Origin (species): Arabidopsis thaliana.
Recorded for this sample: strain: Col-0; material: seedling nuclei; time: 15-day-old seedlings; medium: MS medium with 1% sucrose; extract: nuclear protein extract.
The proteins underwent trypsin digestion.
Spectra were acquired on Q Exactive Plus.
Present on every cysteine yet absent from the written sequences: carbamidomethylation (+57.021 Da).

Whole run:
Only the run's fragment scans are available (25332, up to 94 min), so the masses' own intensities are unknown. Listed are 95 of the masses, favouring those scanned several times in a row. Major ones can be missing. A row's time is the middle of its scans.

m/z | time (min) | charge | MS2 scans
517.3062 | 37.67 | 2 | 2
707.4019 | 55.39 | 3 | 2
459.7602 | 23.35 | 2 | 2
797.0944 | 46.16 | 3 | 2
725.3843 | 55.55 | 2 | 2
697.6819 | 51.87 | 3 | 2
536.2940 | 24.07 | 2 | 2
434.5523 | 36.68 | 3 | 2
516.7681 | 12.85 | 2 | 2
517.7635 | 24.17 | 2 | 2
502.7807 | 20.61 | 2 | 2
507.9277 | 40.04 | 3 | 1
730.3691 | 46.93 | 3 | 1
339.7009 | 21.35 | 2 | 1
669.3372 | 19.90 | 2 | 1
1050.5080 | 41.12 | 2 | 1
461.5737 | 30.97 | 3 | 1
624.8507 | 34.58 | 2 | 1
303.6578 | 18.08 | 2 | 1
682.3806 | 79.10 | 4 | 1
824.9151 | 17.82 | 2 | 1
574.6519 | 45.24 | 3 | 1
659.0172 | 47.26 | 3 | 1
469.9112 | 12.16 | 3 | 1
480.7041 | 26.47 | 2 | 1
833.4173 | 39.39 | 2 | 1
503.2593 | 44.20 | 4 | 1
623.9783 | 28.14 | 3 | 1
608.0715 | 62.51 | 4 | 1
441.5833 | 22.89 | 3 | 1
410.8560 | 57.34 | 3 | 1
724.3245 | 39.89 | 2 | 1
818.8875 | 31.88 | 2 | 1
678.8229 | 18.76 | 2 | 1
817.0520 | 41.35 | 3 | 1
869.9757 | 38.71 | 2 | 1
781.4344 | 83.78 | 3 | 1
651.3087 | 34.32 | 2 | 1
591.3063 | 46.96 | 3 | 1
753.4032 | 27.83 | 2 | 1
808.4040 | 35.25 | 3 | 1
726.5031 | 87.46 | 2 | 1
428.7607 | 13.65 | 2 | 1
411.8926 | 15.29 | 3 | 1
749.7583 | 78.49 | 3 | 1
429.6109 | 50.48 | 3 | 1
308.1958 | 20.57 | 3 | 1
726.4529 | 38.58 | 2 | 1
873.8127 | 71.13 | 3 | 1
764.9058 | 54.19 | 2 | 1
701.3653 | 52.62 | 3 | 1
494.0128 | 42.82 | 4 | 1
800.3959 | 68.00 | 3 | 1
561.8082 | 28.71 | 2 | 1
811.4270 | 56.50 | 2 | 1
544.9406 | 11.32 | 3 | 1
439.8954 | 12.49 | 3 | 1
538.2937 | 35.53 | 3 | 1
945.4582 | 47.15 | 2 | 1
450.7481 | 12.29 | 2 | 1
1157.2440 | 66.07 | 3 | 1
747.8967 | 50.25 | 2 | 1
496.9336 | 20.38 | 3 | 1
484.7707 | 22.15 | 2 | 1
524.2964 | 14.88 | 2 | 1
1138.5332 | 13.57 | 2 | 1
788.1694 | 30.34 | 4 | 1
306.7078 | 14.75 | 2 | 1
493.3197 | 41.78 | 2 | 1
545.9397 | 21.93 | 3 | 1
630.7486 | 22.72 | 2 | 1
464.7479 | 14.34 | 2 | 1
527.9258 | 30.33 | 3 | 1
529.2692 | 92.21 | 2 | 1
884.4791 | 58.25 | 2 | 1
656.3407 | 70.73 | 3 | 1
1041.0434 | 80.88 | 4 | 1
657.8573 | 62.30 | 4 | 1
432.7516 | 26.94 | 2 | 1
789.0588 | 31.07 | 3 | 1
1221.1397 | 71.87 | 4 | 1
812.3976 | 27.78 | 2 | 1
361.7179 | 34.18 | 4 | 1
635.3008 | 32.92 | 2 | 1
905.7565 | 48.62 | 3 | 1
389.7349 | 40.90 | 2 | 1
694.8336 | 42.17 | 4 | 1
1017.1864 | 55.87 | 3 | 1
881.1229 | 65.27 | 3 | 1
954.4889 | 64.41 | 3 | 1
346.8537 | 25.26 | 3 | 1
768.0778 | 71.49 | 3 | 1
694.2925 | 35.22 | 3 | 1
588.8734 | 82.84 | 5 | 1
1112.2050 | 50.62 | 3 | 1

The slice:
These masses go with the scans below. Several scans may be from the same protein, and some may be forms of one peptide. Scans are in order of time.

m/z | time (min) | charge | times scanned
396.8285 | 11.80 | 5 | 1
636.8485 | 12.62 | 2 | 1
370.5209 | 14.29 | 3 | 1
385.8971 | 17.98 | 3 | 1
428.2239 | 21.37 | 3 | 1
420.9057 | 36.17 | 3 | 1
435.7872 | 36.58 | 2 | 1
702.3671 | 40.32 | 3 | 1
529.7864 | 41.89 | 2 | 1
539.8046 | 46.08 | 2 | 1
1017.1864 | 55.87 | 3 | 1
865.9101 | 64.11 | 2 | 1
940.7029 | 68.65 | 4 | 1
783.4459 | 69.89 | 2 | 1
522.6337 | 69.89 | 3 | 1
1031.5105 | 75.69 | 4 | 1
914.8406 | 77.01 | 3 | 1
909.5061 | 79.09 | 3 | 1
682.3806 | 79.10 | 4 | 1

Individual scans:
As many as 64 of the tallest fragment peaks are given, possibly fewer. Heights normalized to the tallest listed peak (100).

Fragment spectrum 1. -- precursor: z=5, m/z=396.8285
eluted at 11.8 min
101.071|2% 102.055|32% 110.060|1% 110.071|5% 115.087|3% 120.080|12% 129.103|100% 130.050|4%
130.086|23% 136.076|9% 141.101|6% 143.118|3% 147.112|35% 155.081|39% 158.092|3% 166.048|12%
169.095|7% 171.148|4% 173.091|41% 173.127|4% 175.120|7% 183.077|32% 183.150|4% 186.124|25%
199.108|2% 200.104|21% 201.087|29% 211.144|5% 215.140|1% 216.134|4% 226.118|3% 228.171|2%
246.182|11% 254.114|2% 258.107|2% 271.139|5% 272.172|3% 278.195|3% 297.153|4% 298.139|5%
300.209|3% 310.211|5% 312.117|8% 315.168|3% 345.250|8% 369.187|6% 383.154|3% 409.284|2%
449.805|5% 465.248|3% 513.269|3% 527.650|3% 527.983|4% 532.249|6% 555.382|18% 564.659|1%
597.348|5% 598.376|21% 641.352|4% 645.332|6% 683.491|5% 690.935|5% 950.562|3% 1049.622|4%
Match: AQAEAEGKPAESKKPIVVK
Certainty: 99%
Matched peaks:
ion	m/z
y(1)	147.112
y(2)	246.182
y(3)	345.250
y(3)(2+)	173.127
y(5)	555.382
y(5)(2+)	278.195
y(6)	683.491
y(8)(2+)	449.805
y(8)(3+)	300.209
y(11)(2+)	598.376
y(13)(2+)	690.935
y(15)(3+)	527.650
b(2)	200.104
b(3)	271.139
y(1)-H2O	129.103
y(1)-NH3	130.086
y(2)-H2O	228.171
b(2)-NH3	183.077
b(3)-NH3	254.114
b(4)-NH3	383.154
int AEG	258.107
int EGK-H2O	297.153
int PAE	298.139
int PIV	310.211
int EGK	315.168
int PIVV	409.284
int PAESK	513.269
imm Q	101.071
imm E	102.055
y(15)(3+) isotope	527.983

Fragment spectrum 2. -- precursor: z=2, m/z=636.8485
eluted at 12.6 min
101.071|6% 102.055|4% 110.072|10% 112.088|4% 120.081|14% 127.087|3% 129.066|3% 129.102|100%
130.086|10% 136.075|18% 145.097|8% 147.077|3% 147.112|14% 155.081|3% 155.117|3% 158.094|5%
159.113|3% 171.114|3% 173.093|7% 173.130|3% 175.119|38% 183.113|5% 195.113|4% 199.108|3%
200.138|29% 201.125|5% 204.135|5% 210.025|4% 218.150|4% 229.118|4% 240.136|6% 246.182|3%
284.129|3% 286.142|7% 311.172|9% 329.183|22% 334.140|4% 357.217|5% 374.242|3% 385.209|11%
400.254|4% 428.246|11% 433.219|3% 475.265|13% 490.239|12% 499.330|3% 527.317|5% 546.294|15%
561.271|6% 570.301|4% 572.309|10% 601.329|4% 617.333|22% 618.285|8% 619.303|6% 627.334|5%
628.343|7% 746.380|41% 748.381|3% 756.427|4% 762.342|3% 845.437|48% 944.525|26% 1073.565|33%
Match: AKEVVEAAGGSVR
Certainty: 99%
Matched peaks:
ion	m/z
y(1)	175.119
y(5)	475.265
y(6)	546.294
y(7)	617.333
y(8)	746.380
y(9)	845.437
y(10)	944.525
y(11)	1073.565
y(12)(2+)	601.329
b(2)	200.138
b(3)	329.183
b(4)	428.246
b(5)	527.317
y(1)-NH3	158.094
b(2)-NH3	183.113
b(3)-H2O	311.172
a(4)	400.254
precursor-NH3(2+)	628.343
int AG-CO	101.071
int AG	129.066
int EV-CO	201.125
int EV	229.118
imm E	102.055
imm R-NH3	112.088

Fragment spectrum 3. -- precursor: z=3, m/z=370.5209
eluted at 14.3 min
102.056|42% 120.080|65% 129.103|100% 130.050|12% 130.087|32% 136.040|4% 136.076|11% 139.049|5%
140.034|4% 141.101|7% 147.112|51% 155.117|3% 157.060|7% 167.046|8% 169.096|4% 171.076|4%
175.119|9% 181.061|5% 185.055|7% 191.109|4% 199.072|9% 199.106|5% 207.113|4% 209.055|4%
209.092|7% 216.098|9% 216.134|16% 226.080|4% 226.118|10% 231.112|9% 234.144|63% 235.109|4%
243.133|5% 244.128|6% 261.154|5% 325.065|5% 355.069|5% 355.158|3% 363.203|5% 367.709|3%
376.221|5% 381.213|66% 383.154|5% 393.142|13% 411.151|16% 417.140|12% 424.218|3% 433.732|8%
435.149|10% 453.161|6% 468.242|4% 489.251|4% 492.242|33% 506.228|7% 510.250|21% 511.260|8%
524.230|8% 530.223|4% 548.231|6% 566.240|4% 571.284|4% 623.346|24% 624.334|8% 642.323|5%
Match: NEDKLEFSK
Certainty: 99%
Matched peaks:
ion	m/z
y(1)	147.112
y(2)	234.144
y(3)	381.213
y(3)(2+)	191.109
y(4)	510.250
y(5)	623.346
y(6)(2+)	376.221
y(7)(2+)	433.732
y(1)-H2O	129.103
y(1)-NH3	130.087
y(2)-H2O	216.134
y(3)-H2O	363.203
y(4)-H2O	492.242
y(6)-NH3(2+)	367.709
y(8)-H2O(2+)	489.251
b(2)-H2O	226.080
b(4)-H2O(2+)	235.109
a(2)	216.098
int LE	243.133
int DK	244.128
imm E	102.056
imm F	120.080
Looks chimeric with: PAFYGGK/2 at m/z 370.19, with b(2) 169.096, y(3) 261.154, y(4) 424.218, y(5) 571.284, y(6) 642.323

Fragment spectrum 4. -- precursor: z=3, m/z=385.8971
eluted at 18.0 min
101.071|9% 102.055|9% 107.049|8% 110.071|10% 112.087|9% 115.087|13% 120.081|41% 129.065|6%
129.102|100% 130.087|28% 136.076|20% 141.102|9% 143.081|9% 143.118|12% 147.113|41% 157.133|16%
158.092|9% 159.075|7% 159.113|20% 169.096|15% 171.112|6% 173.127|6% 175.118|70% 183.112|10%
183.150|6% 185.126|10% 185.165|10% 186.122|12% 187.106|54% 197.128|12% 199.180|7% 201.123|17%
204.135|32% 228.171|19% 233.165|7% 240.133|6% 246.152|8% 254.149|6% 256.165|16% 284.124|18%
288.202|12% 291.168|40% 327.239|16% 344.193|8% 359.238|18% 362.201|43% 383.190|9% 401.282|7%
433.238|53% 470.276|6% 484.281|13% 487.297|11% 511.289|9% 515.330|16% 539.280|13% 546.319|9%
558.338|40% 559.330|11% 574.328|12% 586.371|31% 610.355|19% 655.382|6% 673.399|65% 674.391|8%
Match: VKVPADLAASGK
Certainty: 99%
Matched peaks:
ion	m/z
y(1)	147.113
y(2)	204.135
y(3)	291.168
y(4)	362.201
y(5)	433.238
y(6)	546.319
b(2)	228.171
b(3)	327.239
b(6)	610.355
y(1)-H2O	129.102
y(1)-NH3	130.087
y(2)-H2O	186.122
y(2)-NH3	187.106
y(4)-H2O	344.193
int LAA	256.165
int PAD	284.124
int VPAD	383.190
int PADLAA	539.280

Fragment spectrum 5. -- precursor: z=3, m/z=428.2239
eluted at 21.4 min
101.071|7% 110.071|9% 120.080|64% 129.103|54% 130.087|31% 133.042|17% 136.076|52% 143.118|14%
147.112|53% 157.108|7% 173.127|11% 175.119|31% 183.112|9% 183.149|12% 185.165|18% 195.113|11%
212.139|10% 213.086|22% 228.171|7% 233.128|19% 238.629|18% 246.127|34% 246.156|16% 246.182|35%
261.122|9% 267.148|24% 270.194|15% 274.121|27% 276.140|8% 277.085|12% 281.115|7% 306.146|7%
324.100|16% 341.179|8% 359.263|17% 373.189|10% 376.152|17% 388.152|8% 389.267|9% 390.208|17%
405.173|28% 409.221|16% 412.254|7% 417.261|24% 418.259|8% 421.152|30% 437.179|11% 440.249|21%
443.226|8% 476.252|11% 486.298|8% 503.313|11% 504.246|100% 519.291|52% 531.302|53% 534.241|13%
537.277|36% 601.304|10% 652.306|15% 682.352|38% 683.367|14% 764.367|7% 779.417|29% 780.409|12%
Match: KM[Oxidation]EVPYCIVK
Certainty: 99%
Matched peaks:
ion	m/z
y(1)	147.112
y(2)	246.182
y(3)	359.263
y(4)	519.291
y(5)	682.352
y(6)	779.417
y(6)(2+)	390.208
b(2)	276.140
b(3)	405.173
b(4)	504.246
b(5)	601.304
b(6)	764.367
y(1)-H2O	129.103
y(1)-NH3	130.087
y(2)-H2O	228.171
b(2)-CH4SO	212.139
b(3)-CH4SO	341.179
b(3)-NH3	388.152
b(4)-CH4SO	440.249
a(4)	476.252
int CIV	373.189
int M[Oxidation]EV	376.152
int PYC	421.152
imm C(cam)	133.042
imm Y	136.076

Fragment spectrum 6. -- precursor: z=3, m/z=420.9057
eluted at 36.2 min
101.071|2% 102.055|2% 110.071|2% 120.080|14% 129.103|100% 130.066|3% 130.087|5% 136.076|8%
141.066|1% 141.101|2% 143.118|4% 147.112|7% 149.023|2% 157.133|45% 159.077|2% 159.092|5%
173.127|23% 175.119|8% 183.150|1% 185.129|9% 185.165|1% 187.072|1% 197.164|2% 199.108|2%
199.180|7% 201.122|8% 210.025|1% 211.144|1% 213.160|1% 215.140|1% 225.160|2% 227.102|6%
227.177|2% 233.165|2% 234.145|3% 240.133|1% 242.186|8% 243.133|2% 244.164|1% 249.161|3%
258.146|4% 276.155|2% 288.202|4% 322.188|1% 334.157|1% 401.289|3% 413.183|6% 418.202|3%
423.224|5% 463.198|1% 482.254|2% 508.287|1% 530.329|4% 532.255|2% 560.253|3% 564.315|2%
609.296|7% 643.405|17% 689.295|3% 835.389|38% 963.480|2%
Match: ALLKPEWFEK
Certainty: 99%
Matched peaks:
ion	m/z
y(1)	147.112
y(2)	276.155
y(3)	423.224
y(4)	609.296
y(6)	835.389
y(6)(2+)	418.202
y(7)	963.480
y(7)(2+)	482.254
b(2)	185.129
y(1)-H2O	129.103
y(1)-NH3	130.087
y(2)-H2O	258.146
y(2)-NH3(2+)	130.066
a(2)	157.133
int PEW	413.183
int EWF	463.198
int PEWF	560.253
int PEWFE	689.295
imm E	102.055
imm F	120.080
imm W	159.092

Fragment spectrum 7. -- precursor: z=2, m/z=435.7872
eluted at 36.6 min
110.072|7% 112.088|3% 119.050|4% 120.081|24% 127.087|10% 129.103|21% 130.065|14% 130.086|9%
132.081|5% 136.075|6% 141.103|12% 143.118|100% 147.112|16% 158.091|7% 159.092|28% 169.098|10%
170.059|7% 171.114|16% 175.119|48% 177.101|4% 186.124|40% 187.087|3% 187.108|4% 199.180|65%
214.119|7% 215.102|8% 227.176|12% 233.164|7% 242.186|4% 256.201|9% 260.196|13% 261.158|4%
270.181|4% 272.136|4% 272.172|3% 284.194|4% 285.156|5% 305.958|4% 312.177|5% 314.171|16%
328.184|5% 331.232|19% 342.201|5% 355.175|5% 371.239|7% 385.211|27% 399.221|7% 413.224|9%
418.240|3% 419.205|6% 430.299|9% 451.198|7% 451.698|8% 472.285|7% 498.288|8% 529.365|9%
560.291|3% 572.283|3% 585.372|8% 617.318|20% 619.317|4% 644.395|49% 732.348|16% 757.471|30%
Match: LLDVVAIK
Certainty: 30%
Other possibilities: ILDVVALK (prob. 30%); LLDVVALK (prob. 30%)
Matched peaks for the first candidate:
ion	m/z
y(1)	147.112
y(2)	260.196
y(3)	331.232
y(4)	430.299
y(5)	529.365
y(6)	644.395
y(7)	757.471
b(2)	227.176
b(3)	342.201
y(1)-H2O	129.103
y(1)-NH3	130.086
y(2)-H2O	242.186
a(2)	199.180
int VVA	270.181
int VAI	284.194
int DVV	314.171
int LDV	328.184

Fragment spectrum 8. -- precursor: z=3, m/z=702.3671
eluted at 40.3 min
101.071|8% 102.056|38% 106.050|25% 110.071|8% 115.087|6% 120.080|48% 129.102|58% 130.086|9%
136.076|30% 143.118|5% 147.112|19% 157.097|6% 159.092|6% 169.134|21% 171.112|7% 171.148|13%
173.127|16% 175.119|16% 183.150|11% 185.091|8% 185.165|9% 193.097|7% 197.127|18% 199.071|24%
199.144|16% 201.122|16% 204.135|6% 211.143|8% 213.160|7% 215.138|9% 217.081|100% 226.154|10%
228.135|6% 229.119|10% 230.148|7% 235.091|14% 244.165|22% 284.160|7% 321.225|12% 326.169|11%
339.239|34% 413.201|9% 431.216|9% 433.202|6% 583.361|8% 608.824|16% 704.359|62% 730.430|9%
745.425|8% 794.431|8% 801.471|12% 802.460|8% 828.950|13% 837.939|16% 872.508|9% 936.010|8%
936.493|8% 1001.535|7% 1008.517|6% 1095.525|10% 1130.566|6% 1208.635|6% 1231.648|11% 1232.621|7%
Match: KPIPFFAAEETKVESPVES
Certainty: 99%
Matched peaks:
ion	m/z
y(1)	106.050
y(2)	235.091
y(4)	431.216
b(2)	226.154
b(3)	339.239
b(5)	583.361
b(6)	730.430
b(7)	801.471
b(8)	872.508
b(9)	1001.535
b(10)	1130.566
b(11)	1231.648
b(14)(2+)	794.431
b(15)(2+)	837.939
b(17)(2+)	936.010
y(2)-H2O	217.081
y(4)-H2O	413.201
b(3)-H2O	321.225
b(15)-H2O(2+)	828.950
int SPV	284.160
int PVE	326.169
imm E	102.056
imm F	120.080

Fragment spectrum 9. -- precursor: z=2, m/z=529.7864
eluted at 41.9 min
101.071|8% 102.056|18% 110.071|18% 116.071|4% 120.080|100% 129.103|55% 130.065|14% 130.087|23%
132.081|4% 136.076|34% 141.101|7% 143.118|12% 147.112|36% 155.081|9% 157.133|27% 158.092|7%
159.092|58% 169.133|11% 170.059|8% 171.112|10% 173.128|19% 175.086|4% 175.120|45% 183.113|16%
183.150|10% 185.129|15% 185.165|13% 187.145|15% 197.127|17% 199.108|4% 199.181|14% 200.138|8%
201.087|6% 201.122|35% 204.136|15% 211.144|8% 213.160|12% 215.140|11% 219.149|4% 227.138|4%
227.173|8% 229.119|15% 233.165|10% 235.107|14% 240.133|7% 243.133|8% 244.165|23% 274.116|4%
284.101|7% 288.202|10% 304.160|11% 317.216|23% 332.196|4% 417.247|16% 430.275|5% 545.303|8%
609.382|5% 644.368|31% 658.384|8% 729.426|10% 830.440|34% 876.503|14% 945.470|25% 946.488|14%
Match: LDWNLIER
Certainty: 99%
Matched peaks:
ion	m/z
y(1)	175.120
y(2)	304.160
y(3)	417.247
y(5)	644.368
y(6)	830.440
y(7)	945.470
b(2)	229.119
y(1)-NH3	158.092
a(2)	201.122
imm E	102.056
imm W	159.092

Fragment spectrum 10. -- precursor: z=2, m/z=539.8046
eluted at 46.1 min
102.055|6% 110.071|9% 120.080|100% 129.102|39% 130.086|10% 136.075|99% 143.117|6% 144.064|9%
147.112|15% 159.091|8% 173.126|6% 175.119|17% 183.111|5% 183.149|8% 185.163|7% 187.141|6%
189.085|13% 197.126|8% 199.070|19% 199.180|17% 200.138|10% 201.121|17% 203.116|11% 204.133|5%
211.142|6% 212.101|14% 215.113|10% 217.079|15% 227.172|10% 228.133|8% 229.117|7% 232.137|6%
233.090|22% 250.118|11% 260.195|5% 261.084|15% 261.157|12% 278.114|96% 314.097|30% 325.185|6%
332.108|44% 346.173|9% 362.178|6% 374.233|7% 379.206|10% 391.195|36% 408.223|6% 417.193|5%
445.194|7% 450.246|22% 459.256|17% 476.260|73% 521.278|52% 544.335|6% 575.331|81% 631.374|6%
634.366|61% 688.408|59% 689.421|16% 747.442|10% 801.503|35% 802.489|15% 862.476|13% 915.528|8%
Match: YNLIVPFGR
Certainty: 99%
Matched peaks:
ion	m/z
y(1)	175.119
y(2)	232.137
y(3)	379.206
y(4)	476.260
y(5)	575.331
y(6)	688.408
y(7)	801.503
y(8)	915.528
b(2)	278.114
b(3)	391.195
y(2)-NH3	215.113
y(3)-NH3	362.178
b(2)-NH3	261.084
a(2)	250.118
int VP	197.126
int LI-CO	199.180
int NL-CO	200.138
int LI	227.172
int NL	228.133
imm F	120.080
imm Y	136.075

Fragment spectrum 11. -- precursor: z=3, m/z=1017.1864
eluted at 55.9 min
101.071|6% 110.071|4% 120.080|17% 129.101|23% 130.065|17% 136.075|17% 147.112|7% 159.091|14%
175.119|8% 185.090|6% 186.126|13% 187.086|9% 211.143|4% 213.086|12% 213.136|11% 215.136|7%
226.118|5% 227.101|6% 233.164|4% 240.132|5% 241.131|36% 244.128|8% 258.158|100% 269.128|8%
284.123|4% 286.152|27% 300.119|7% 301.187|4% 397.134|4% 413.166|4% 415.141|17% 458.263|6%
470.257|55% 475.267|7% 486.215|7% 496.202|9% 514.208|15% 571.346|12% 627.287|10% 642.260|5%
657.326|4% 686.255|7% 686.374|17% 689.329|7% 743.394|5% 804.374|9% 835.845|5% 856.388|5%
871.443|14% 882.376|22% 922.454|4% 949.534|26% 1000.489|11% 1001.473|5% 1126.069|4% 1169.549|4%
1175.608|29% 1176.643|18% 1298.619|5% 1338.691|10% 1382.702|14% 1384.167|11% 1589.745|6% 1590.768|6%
Match: WVPDSDVITQALEEKYPEPPLATPPEK
Certainty: 60%
Other possibilities: something else (prob. 40%)
Matched peaks:
ion	m/z
y(1)	147.112
y(4)	470.257
y(9)	949.534
y(9)(2+)	475.267
y(11)	1175.608
y(12)	1338.691
y(20)(2+)	1126.069
y(25)(2+)	1382.702
b(2)	286.152
y(1)-H2O	129.101
y(2)-NH3(2+)	130.065
a(2)	258.158
int PDS	300.119
int PDSD	415.141
int PDSDV	514.208
imm Q	101.071
imm Y	136.075
imm W	159.091

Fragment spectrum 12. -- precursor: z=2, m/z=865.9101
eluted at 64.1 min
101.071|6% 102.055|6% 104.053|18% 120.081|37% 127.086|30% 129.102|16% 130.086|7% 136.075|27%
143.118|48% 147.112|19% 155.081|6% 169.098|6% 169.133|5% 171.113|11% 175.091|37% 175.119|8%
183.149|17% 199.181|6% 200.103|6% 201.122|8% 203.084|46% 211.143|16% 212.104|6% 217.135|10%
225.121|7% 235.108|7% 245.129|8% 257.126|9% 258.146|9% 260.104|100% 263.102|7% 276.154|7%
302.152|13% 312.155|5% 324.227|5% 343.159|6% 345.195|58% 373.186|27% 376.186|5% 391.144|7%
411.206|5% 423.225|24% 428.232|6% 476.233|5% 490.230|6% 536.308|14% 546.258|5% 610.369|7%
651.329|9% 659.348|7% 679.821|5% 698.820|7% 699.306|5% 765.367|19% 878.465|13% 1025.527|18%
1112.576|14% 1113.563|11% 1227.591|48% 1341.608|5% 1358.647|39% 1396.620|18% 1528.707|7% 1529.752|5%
Match: unknown

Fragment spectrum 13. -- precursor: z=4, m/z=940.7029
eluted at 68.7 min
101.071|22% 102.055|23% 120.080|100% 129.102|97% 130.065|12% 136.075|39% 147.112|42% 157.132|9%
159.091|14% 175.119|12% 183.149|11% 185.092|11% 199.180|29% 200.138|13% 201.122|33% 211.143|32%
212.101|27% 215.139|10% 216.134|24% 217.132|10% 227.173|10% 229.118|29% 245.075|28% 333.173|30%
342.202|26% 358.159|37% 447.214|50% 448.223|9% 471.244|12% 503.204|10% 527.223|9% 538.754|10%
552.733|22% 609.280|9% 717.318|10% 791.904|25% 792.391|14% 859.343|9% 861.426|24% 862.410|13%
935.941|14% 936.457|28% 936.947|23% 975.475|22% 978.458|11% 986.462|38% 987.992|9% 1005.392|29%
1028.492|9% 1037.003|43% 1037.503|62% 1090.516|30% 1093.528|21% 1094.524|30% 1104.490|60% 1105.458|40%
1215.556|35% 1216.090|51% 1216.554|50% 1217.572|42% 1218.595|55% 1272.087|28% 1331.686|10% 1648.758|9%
Match: SKDSGDGTEQVLLDELTTFNDYIKDNGPFINGEK
Certainty: 99%
Matched peaks:
ion	m/z
y(1)	147.112
y(3)	333.173
y(4)	447.214
y(8)	861.426
y(9)	975.475
y(10)	1090.516
y(11)	1218.595
y(12)	1331.686
y(15)(2+)	862.410
y(16)(2+)	935.941
y(17)(2+)	986.462
y(18)(2+)	1037.003
y(19)(2+)	1093.528
y(21)(2+)	1215.556
y(22)(2+)	1272.087
b(2)	216.134
b(10)	1005.392
b(10)(2+)	503.204
b(11)	1104.490
b(11)(2+)	552.733
b(12)	1217.572
b(12)(2+)	609.280
y(1)-H2O	129.102
y(2)-NH3(2+)	130.065
y(18)-NH3(2+)	1028.492
b(9)-H2O	859.343
b(18)-NH3(2+)	936.947
b(30)-NH3(2+)	1648.758
precursor-NH3(4+)	936.457
int LL-CO	199.180
int LD-CO	201.122
int LL	227.173
int LD	229.118
int DE	245.075
int LDE	358.159
int LLDE	471.244
imm Q	101.071
imm E	102.055
imm F	120.080
imm Y	136.075
y(18)(2+) isotope	1037.503

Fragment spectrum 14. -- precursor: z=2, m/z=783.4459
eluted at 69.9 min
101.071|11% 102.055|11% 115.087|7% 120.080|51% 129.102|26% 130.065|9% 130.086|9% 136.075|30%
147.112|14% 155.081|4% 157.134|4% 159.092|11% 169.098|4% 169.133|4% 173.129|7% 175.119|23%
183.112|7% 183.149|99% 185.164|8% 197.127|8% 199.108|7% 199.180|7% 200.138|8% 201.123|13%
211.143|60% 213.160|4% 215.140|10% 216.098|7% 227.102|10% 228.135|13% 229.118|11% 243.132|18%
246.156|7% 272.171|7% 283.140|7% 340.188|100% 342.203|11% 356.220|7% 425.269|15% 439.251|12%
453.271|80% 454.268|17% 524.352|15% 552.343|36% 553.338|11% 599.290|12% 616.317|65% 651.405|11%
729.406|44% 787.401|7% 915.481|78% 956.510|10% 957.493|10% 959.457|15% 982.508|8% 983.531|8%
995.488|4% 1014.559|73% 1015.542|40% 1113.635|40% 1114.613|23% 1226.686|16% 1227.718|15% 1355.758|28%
Match: PIELVVWLPALCR
Certainty: 99%
Matched peaks:
ion	m/z
y(1)	175.119
y(5)	616.317
y(6)	729.406
y(7)	915.481
y(8)	1014.559
y(9)	1113.635
y(10)	1226.686
y(11)	1355.758
b(2)	211.143
b(3)	340.188
b(4)	453.271
b(5)	552.343
b(6)	651.405
y(5)-NH3	599.290
a(2)	183.149
int PA	169.098
int LV-CO	185.164
int LV	213.160
int IE-CO	215.140
int IE	243.132
int ELV	342.203
int IEL	356.220
imm E	102.055
imm W	159.092

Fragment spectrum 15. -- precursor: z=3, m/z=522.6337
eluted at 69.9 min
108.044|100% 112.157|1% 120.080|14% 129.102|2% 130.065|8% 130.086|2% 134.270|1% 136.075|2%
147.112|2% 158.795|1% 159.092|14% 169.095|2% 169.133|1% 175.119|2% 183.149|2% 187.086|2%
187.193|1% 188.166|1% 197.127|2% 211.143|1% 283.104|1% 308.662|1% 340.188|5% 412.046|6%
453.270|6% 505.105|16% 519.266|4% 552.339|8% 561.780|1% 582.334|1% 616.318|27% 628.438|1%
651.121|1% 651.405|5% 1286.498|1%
Same neutral mass as scan 14, in a different charge state and at about the same time. The peaks in common include that scan's b(2), b(3), b(4), b(5), b(6), y(1) and y(5).
Match: PIELVVWLPALCR
Certainty: 99%
Matched peaks:
ion	m/z
y(1)	175.119
y(4)	519.266
y(5)	616.318
y(5)(2+)	308.662
b(2)	211.143
b(3)	340.188
b(4)	453.270
b(5)	552.339
b(6)	651.405
a(2)	183.149
imm W	159.092

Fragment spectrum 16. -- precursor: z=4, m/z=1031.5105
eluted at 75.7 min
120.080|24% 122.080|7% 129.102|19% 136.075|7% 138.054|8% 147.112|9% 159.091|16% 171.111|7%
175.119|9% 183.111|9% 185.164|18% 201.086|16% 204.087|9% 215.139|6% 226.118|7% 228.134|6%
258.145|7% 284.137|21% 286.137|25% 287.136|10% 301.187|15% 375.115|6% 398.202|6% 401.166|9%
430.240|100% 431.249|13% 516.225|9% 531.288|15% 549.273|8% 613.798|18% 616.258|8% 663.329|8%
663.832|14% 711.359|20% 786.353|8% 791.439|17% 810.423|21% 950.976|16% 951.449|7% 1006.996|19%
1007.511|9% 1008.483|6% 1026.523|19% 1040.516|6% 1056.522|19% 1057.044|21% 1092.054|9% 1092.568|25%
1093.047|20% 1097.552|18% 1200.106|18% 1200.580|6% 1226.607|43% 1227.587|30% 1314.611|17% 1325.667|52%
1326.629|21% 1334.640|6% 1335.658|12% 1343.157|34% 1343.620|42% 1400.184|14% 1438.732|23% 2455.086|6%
Match: ADVTEGPDKLAEVIGDDSQAVICATGFRPGFDIFTPWK
Certainty: 90%
Matched peaks:
ion	m/z
y(1)	147.112
y(3)	430.240
y(4)	531.288
y(6)	791.439
y(17)(2+)	1006.996
y(18)(2+)	1056.522
y(19)(2+)	1092.054
y(23)(2+)	1314.611
y(24)(2+)	1343.157
b(3)	286.137
b(5)	516.225
b(11)	1097.552
b(11)(2+)	549.273
b(12)(2+)	613.798
b(13)	1325.667
b(13)(2+)	663.329
b(14)	1438.732
y(1)-H2O	129.102
y(24)-NH3(2+)	1334.640
b(10)-H2O	1008.483
b(14)-NH3(2+)	711.359
a(3)	258.145
int IG	171.111
int AE	201.086
int PW	284.137
int GDDS	375.115
int GPDK	398.202
int IGDD	401.166
imm F	120.080
imm W	159.091

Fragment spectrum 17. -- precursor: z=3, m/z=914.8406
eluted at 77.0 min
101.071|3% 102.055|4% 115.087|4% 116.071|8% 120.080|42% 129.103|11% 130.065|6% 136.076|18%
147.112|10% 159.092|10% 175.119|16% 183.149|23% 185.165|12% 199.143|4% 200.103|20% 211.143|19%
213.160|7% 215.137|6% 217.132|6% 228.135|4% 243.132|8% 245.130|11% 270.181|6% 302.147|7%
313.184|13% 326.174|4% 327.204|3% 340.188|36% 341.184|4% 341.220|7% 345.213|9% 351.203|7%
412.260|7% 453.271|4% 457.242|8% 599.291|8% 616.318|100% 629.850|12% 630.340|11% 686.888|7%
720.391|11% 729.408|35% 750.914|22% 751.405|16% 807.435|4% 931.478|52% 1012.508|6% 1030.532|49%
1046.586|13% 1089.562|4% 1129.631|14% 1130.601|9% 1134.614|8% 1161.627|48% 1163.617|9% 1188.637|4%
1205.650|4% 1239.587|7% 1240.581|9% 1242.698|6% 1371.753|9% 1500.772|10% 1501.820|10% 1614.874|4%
Against scan 14, the neutral mass is about 1176.62 Da heavier. Recurring here: scan 14's y(1), y(5) and y(6).
Match: AQLVVIAHDVDPIELVVW[Oxidation]LPALCR
Certainty: 90%
Matched peaks:
ion	m/z
y(1)	175.119
y(5)	616.318
y(6)	729.408
y(7)	931.478
y(8)	1030.532
y(9)	1129.631
y(10)	1242.698
b(2)	200.103
b(3)	313.184
b(4)	412.260
b(10)	1046.586
b(11)	1161.627
b(12)(2+)	629.850
b(13)	1371.753
b(14)(2+)	750.914
b(15)(2+)	807.435
y(5)-NH3	599.291
int PI-CO	183.149
int LV-CO	185.165
int VV	199.143
int PI	211.143
int LV	213.160
int IE-CO	215.137
int IE	243.132
int VW[Oxidation]	302.147
int PIE	340.188
int QLV	341.220
int PIEL	453.271
imm Q	101.071
imm E	102.055
imm W	159.092

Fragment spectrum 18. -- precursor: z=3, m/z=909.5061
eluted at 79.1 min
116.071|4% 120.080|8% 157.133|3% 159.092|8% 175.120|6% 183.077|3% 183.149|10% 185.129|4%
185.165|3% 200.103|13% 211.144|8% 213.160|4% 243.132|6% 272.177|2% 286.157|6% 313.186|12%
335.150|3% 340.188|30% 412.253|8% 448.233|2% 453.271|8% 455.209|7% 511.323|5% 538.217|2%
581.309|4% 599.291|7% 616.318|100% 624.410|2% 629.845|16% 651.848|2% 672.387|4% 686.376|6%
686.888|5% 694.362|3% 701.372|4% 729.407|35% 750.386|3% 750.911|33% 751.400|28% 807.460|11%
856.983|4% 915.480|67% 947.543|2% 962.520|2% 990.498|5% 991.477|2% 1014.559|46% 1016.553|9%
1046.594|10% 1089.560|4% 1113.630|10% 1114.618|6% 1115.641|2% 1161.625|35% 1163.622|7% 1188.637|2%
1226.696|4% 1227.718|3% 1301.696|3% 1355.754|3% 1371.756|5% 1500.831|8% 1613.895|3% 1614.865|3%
Relative to scan 17, the neutral mass is about 16.00 Da lighter. Shared peaks include that scan's b(10), b(11), b(12)(2+), b(13), b(14)(2+), y(1), y(5) and y(6). Shifted by that mass: that scan's y(7) to 915.480, y(9) to 1113.630, y(10) to 1226.696.
Match: AQLVVIAHDVDPIELVVWLPALCR
Certainty: 99%
Matched peaks:
ion	m/z
y(1)	175.120
y(2)	335.150
y(3)	448.233
y(5)	616.318
y(6)	729.407
y(7)	915.480
y(8)	1014.559
y(9)	1113.630
y(10)	1226.696
y(11)	1355.754
y(17)(2+)	1016.553
b(2)	200.103
b(3)	313.186
b(4)	412.253
b(5)	511.323
b(6)	624.410
b(9)	947.543
b(10)	1046.594
b(11)	1161.625
b(11)(2+)	581.309
b(12)(2+)	629.845
b(13)	1371.756
b(13)(2+)	686.376
b(14)	1500.831
b(14)(2+)	750.911
b(15)	1613.895
b(15)(2+)	807.460
b(16)(2+)	856.983
y(5)-NH3	599.291
b(2)-NH3	183.077
int IA-CO	157.133
int PI-CO	183.149
int IA	185.129
int LV-CO	185.165
int PI	211.144
int LV	213.160
int IE	243.132
int VW	286.157
int PIE	340.188
int PIEL	453.271
imm W	159.092

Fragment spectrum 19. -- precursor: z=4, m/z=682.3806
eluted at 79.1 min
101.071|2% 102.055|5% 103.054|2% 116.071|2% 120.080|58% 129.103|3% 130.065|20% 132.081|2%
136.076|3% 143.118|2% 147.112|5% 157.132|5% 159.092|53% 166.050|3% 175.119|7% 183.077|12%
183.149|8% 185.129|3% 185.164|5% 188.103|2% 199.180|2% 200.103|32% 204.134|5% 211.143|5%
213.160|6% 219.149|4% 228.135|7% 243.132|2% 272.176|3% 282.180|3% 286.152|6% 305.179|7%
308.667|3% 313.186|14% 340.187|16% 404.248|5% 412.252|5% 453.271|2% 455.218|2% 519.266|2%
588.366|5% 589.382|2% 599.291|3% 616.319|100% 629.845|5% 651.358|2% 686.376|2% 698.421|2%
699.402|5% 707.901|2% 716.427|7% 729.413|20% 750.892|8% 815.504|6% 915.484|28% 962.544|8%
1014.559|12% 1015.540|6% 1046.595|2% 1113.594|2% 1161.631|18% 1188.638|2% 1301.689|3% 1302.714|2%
The same neutral mass as scan 18, at another charge and at about the same time. Shared peaks include scan 18's b(11), b(12)(2+), b(13)(2+), y(1), y(5), y(6), y(7) and y(8).
Match: AQLVVIAHDVDPIELVVWLPALCR
Certainty: 99%
Matched peaks:
ion	m/z
y(1)	175.119
y(4)	519.266
y(5)	616.319
y(5)(2+)	308.667
y(6)	729.413
y(7)	915.484
y(8)	1014.559
b(2)	200.103
b(3)	313.186
b(4)	412.252
b(10)	1046.595
b(11)	1161.631
b(12)(2+)	629.845
b(13)(2+)	686.376
b(14)(2+)	750.892
y(5)-NH3	599.291
b(2)-NH3	183.077
int IA-CO	157.132
int PI-CO	183.149
int IA	185.129
int LV-CO	185.164
int PI	211.143
int LV	213.160
int IE	243.132
int LPA	282.180
int VW	286.152
int PIE	340.187
int PIEL	453.271
imm Q	101.071
imm E	102.055
imm W	159.092

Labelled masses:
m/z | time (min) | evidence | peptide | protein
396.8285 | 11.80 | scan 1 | AQAEAEGKPAESKKPIVVK | RPL7AB
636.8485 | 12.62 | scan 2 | AKEVVEAAGGSVR | MUB3.19
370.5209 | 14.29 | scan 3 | NEDKLEFSK | RPL7AB (or a close relative)
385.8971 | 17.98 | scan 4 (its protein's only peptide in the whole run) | VKVPADLAASGK | At4g12980 (rests on one peptide)
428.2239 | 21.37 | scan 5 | KM[Oxidation]EVPYCIVK | RPL7AB (or a close relative)
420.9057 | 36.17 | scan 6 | ALLKPEWFEK | MUB3.19
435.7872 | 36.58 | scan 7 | LLDVVAIK (I or L uncertain) | TEB (or a close relative)
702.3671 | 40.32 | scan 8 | KPIPFFAAEETKVESPVES | MUB3.19
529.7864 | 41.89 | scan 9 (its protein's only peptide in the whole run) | LDWNLIER | EMB2768 (rests on one peptide)
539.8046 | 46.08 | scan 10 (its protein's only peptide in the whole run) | YNLIVPFGR | DnaJ homologue subfamily C member 28 conserved domain-containing protein (A0A178UC91) (rests on one peptide)
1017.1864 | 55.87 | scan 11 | WVPDSDVITQALEEKYPEPPLATPPEK (uncertain) | DHAR3, if the peptide is right
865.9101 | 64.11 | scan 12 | unlabelled | -
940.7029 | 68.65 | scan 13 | SKDSGDGTEQVLLDELTTFNDYIKDNGPFINGEK | DHAR3
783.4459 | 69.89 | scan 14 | PIELVVWLPALCR | RPL7AB (or a close relative)
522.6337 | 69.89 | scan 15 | PIELVVWLPALCR | RPL7AB (or a close relative)
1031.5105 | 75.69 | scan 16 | ADVTEGPDKLAEVIGDDSQAVICATGFRPGFDIFTPWK | At2g34460
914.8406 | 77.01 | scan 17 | AQLVVIAHDVDPIELVVW[Oxidation]LPALCR | RPL7AB (or a close relative)
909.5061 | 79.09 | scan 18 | AQLVVIAHDVDPIELVVWLPALCR | RPL7AB (or a close relative)
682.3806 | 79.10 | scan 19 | AQLVVIAHDVDPIELVVWLPALCR | RPL7AB (or a close relative)

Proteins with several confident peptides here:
- Scans 1, 3, 5, 14, 15, 17, 18 and 19: 5 peptides of Large ribosomal subunit protein eL8y (RPL7AB, Q9LZH9). These scans cover residues 109-127, 142-175 and 199-207 of its 256 residues. 4 of the peptides could also come from a close relative.
- Scans 2, 6 and 8: 3 peptides of Ribosomal protein L18e/L15 superfamily protein (MUB3.19, Q9FLF3). These scans cover residues 201-213, 224-233 and 263-281 of its 281 residues.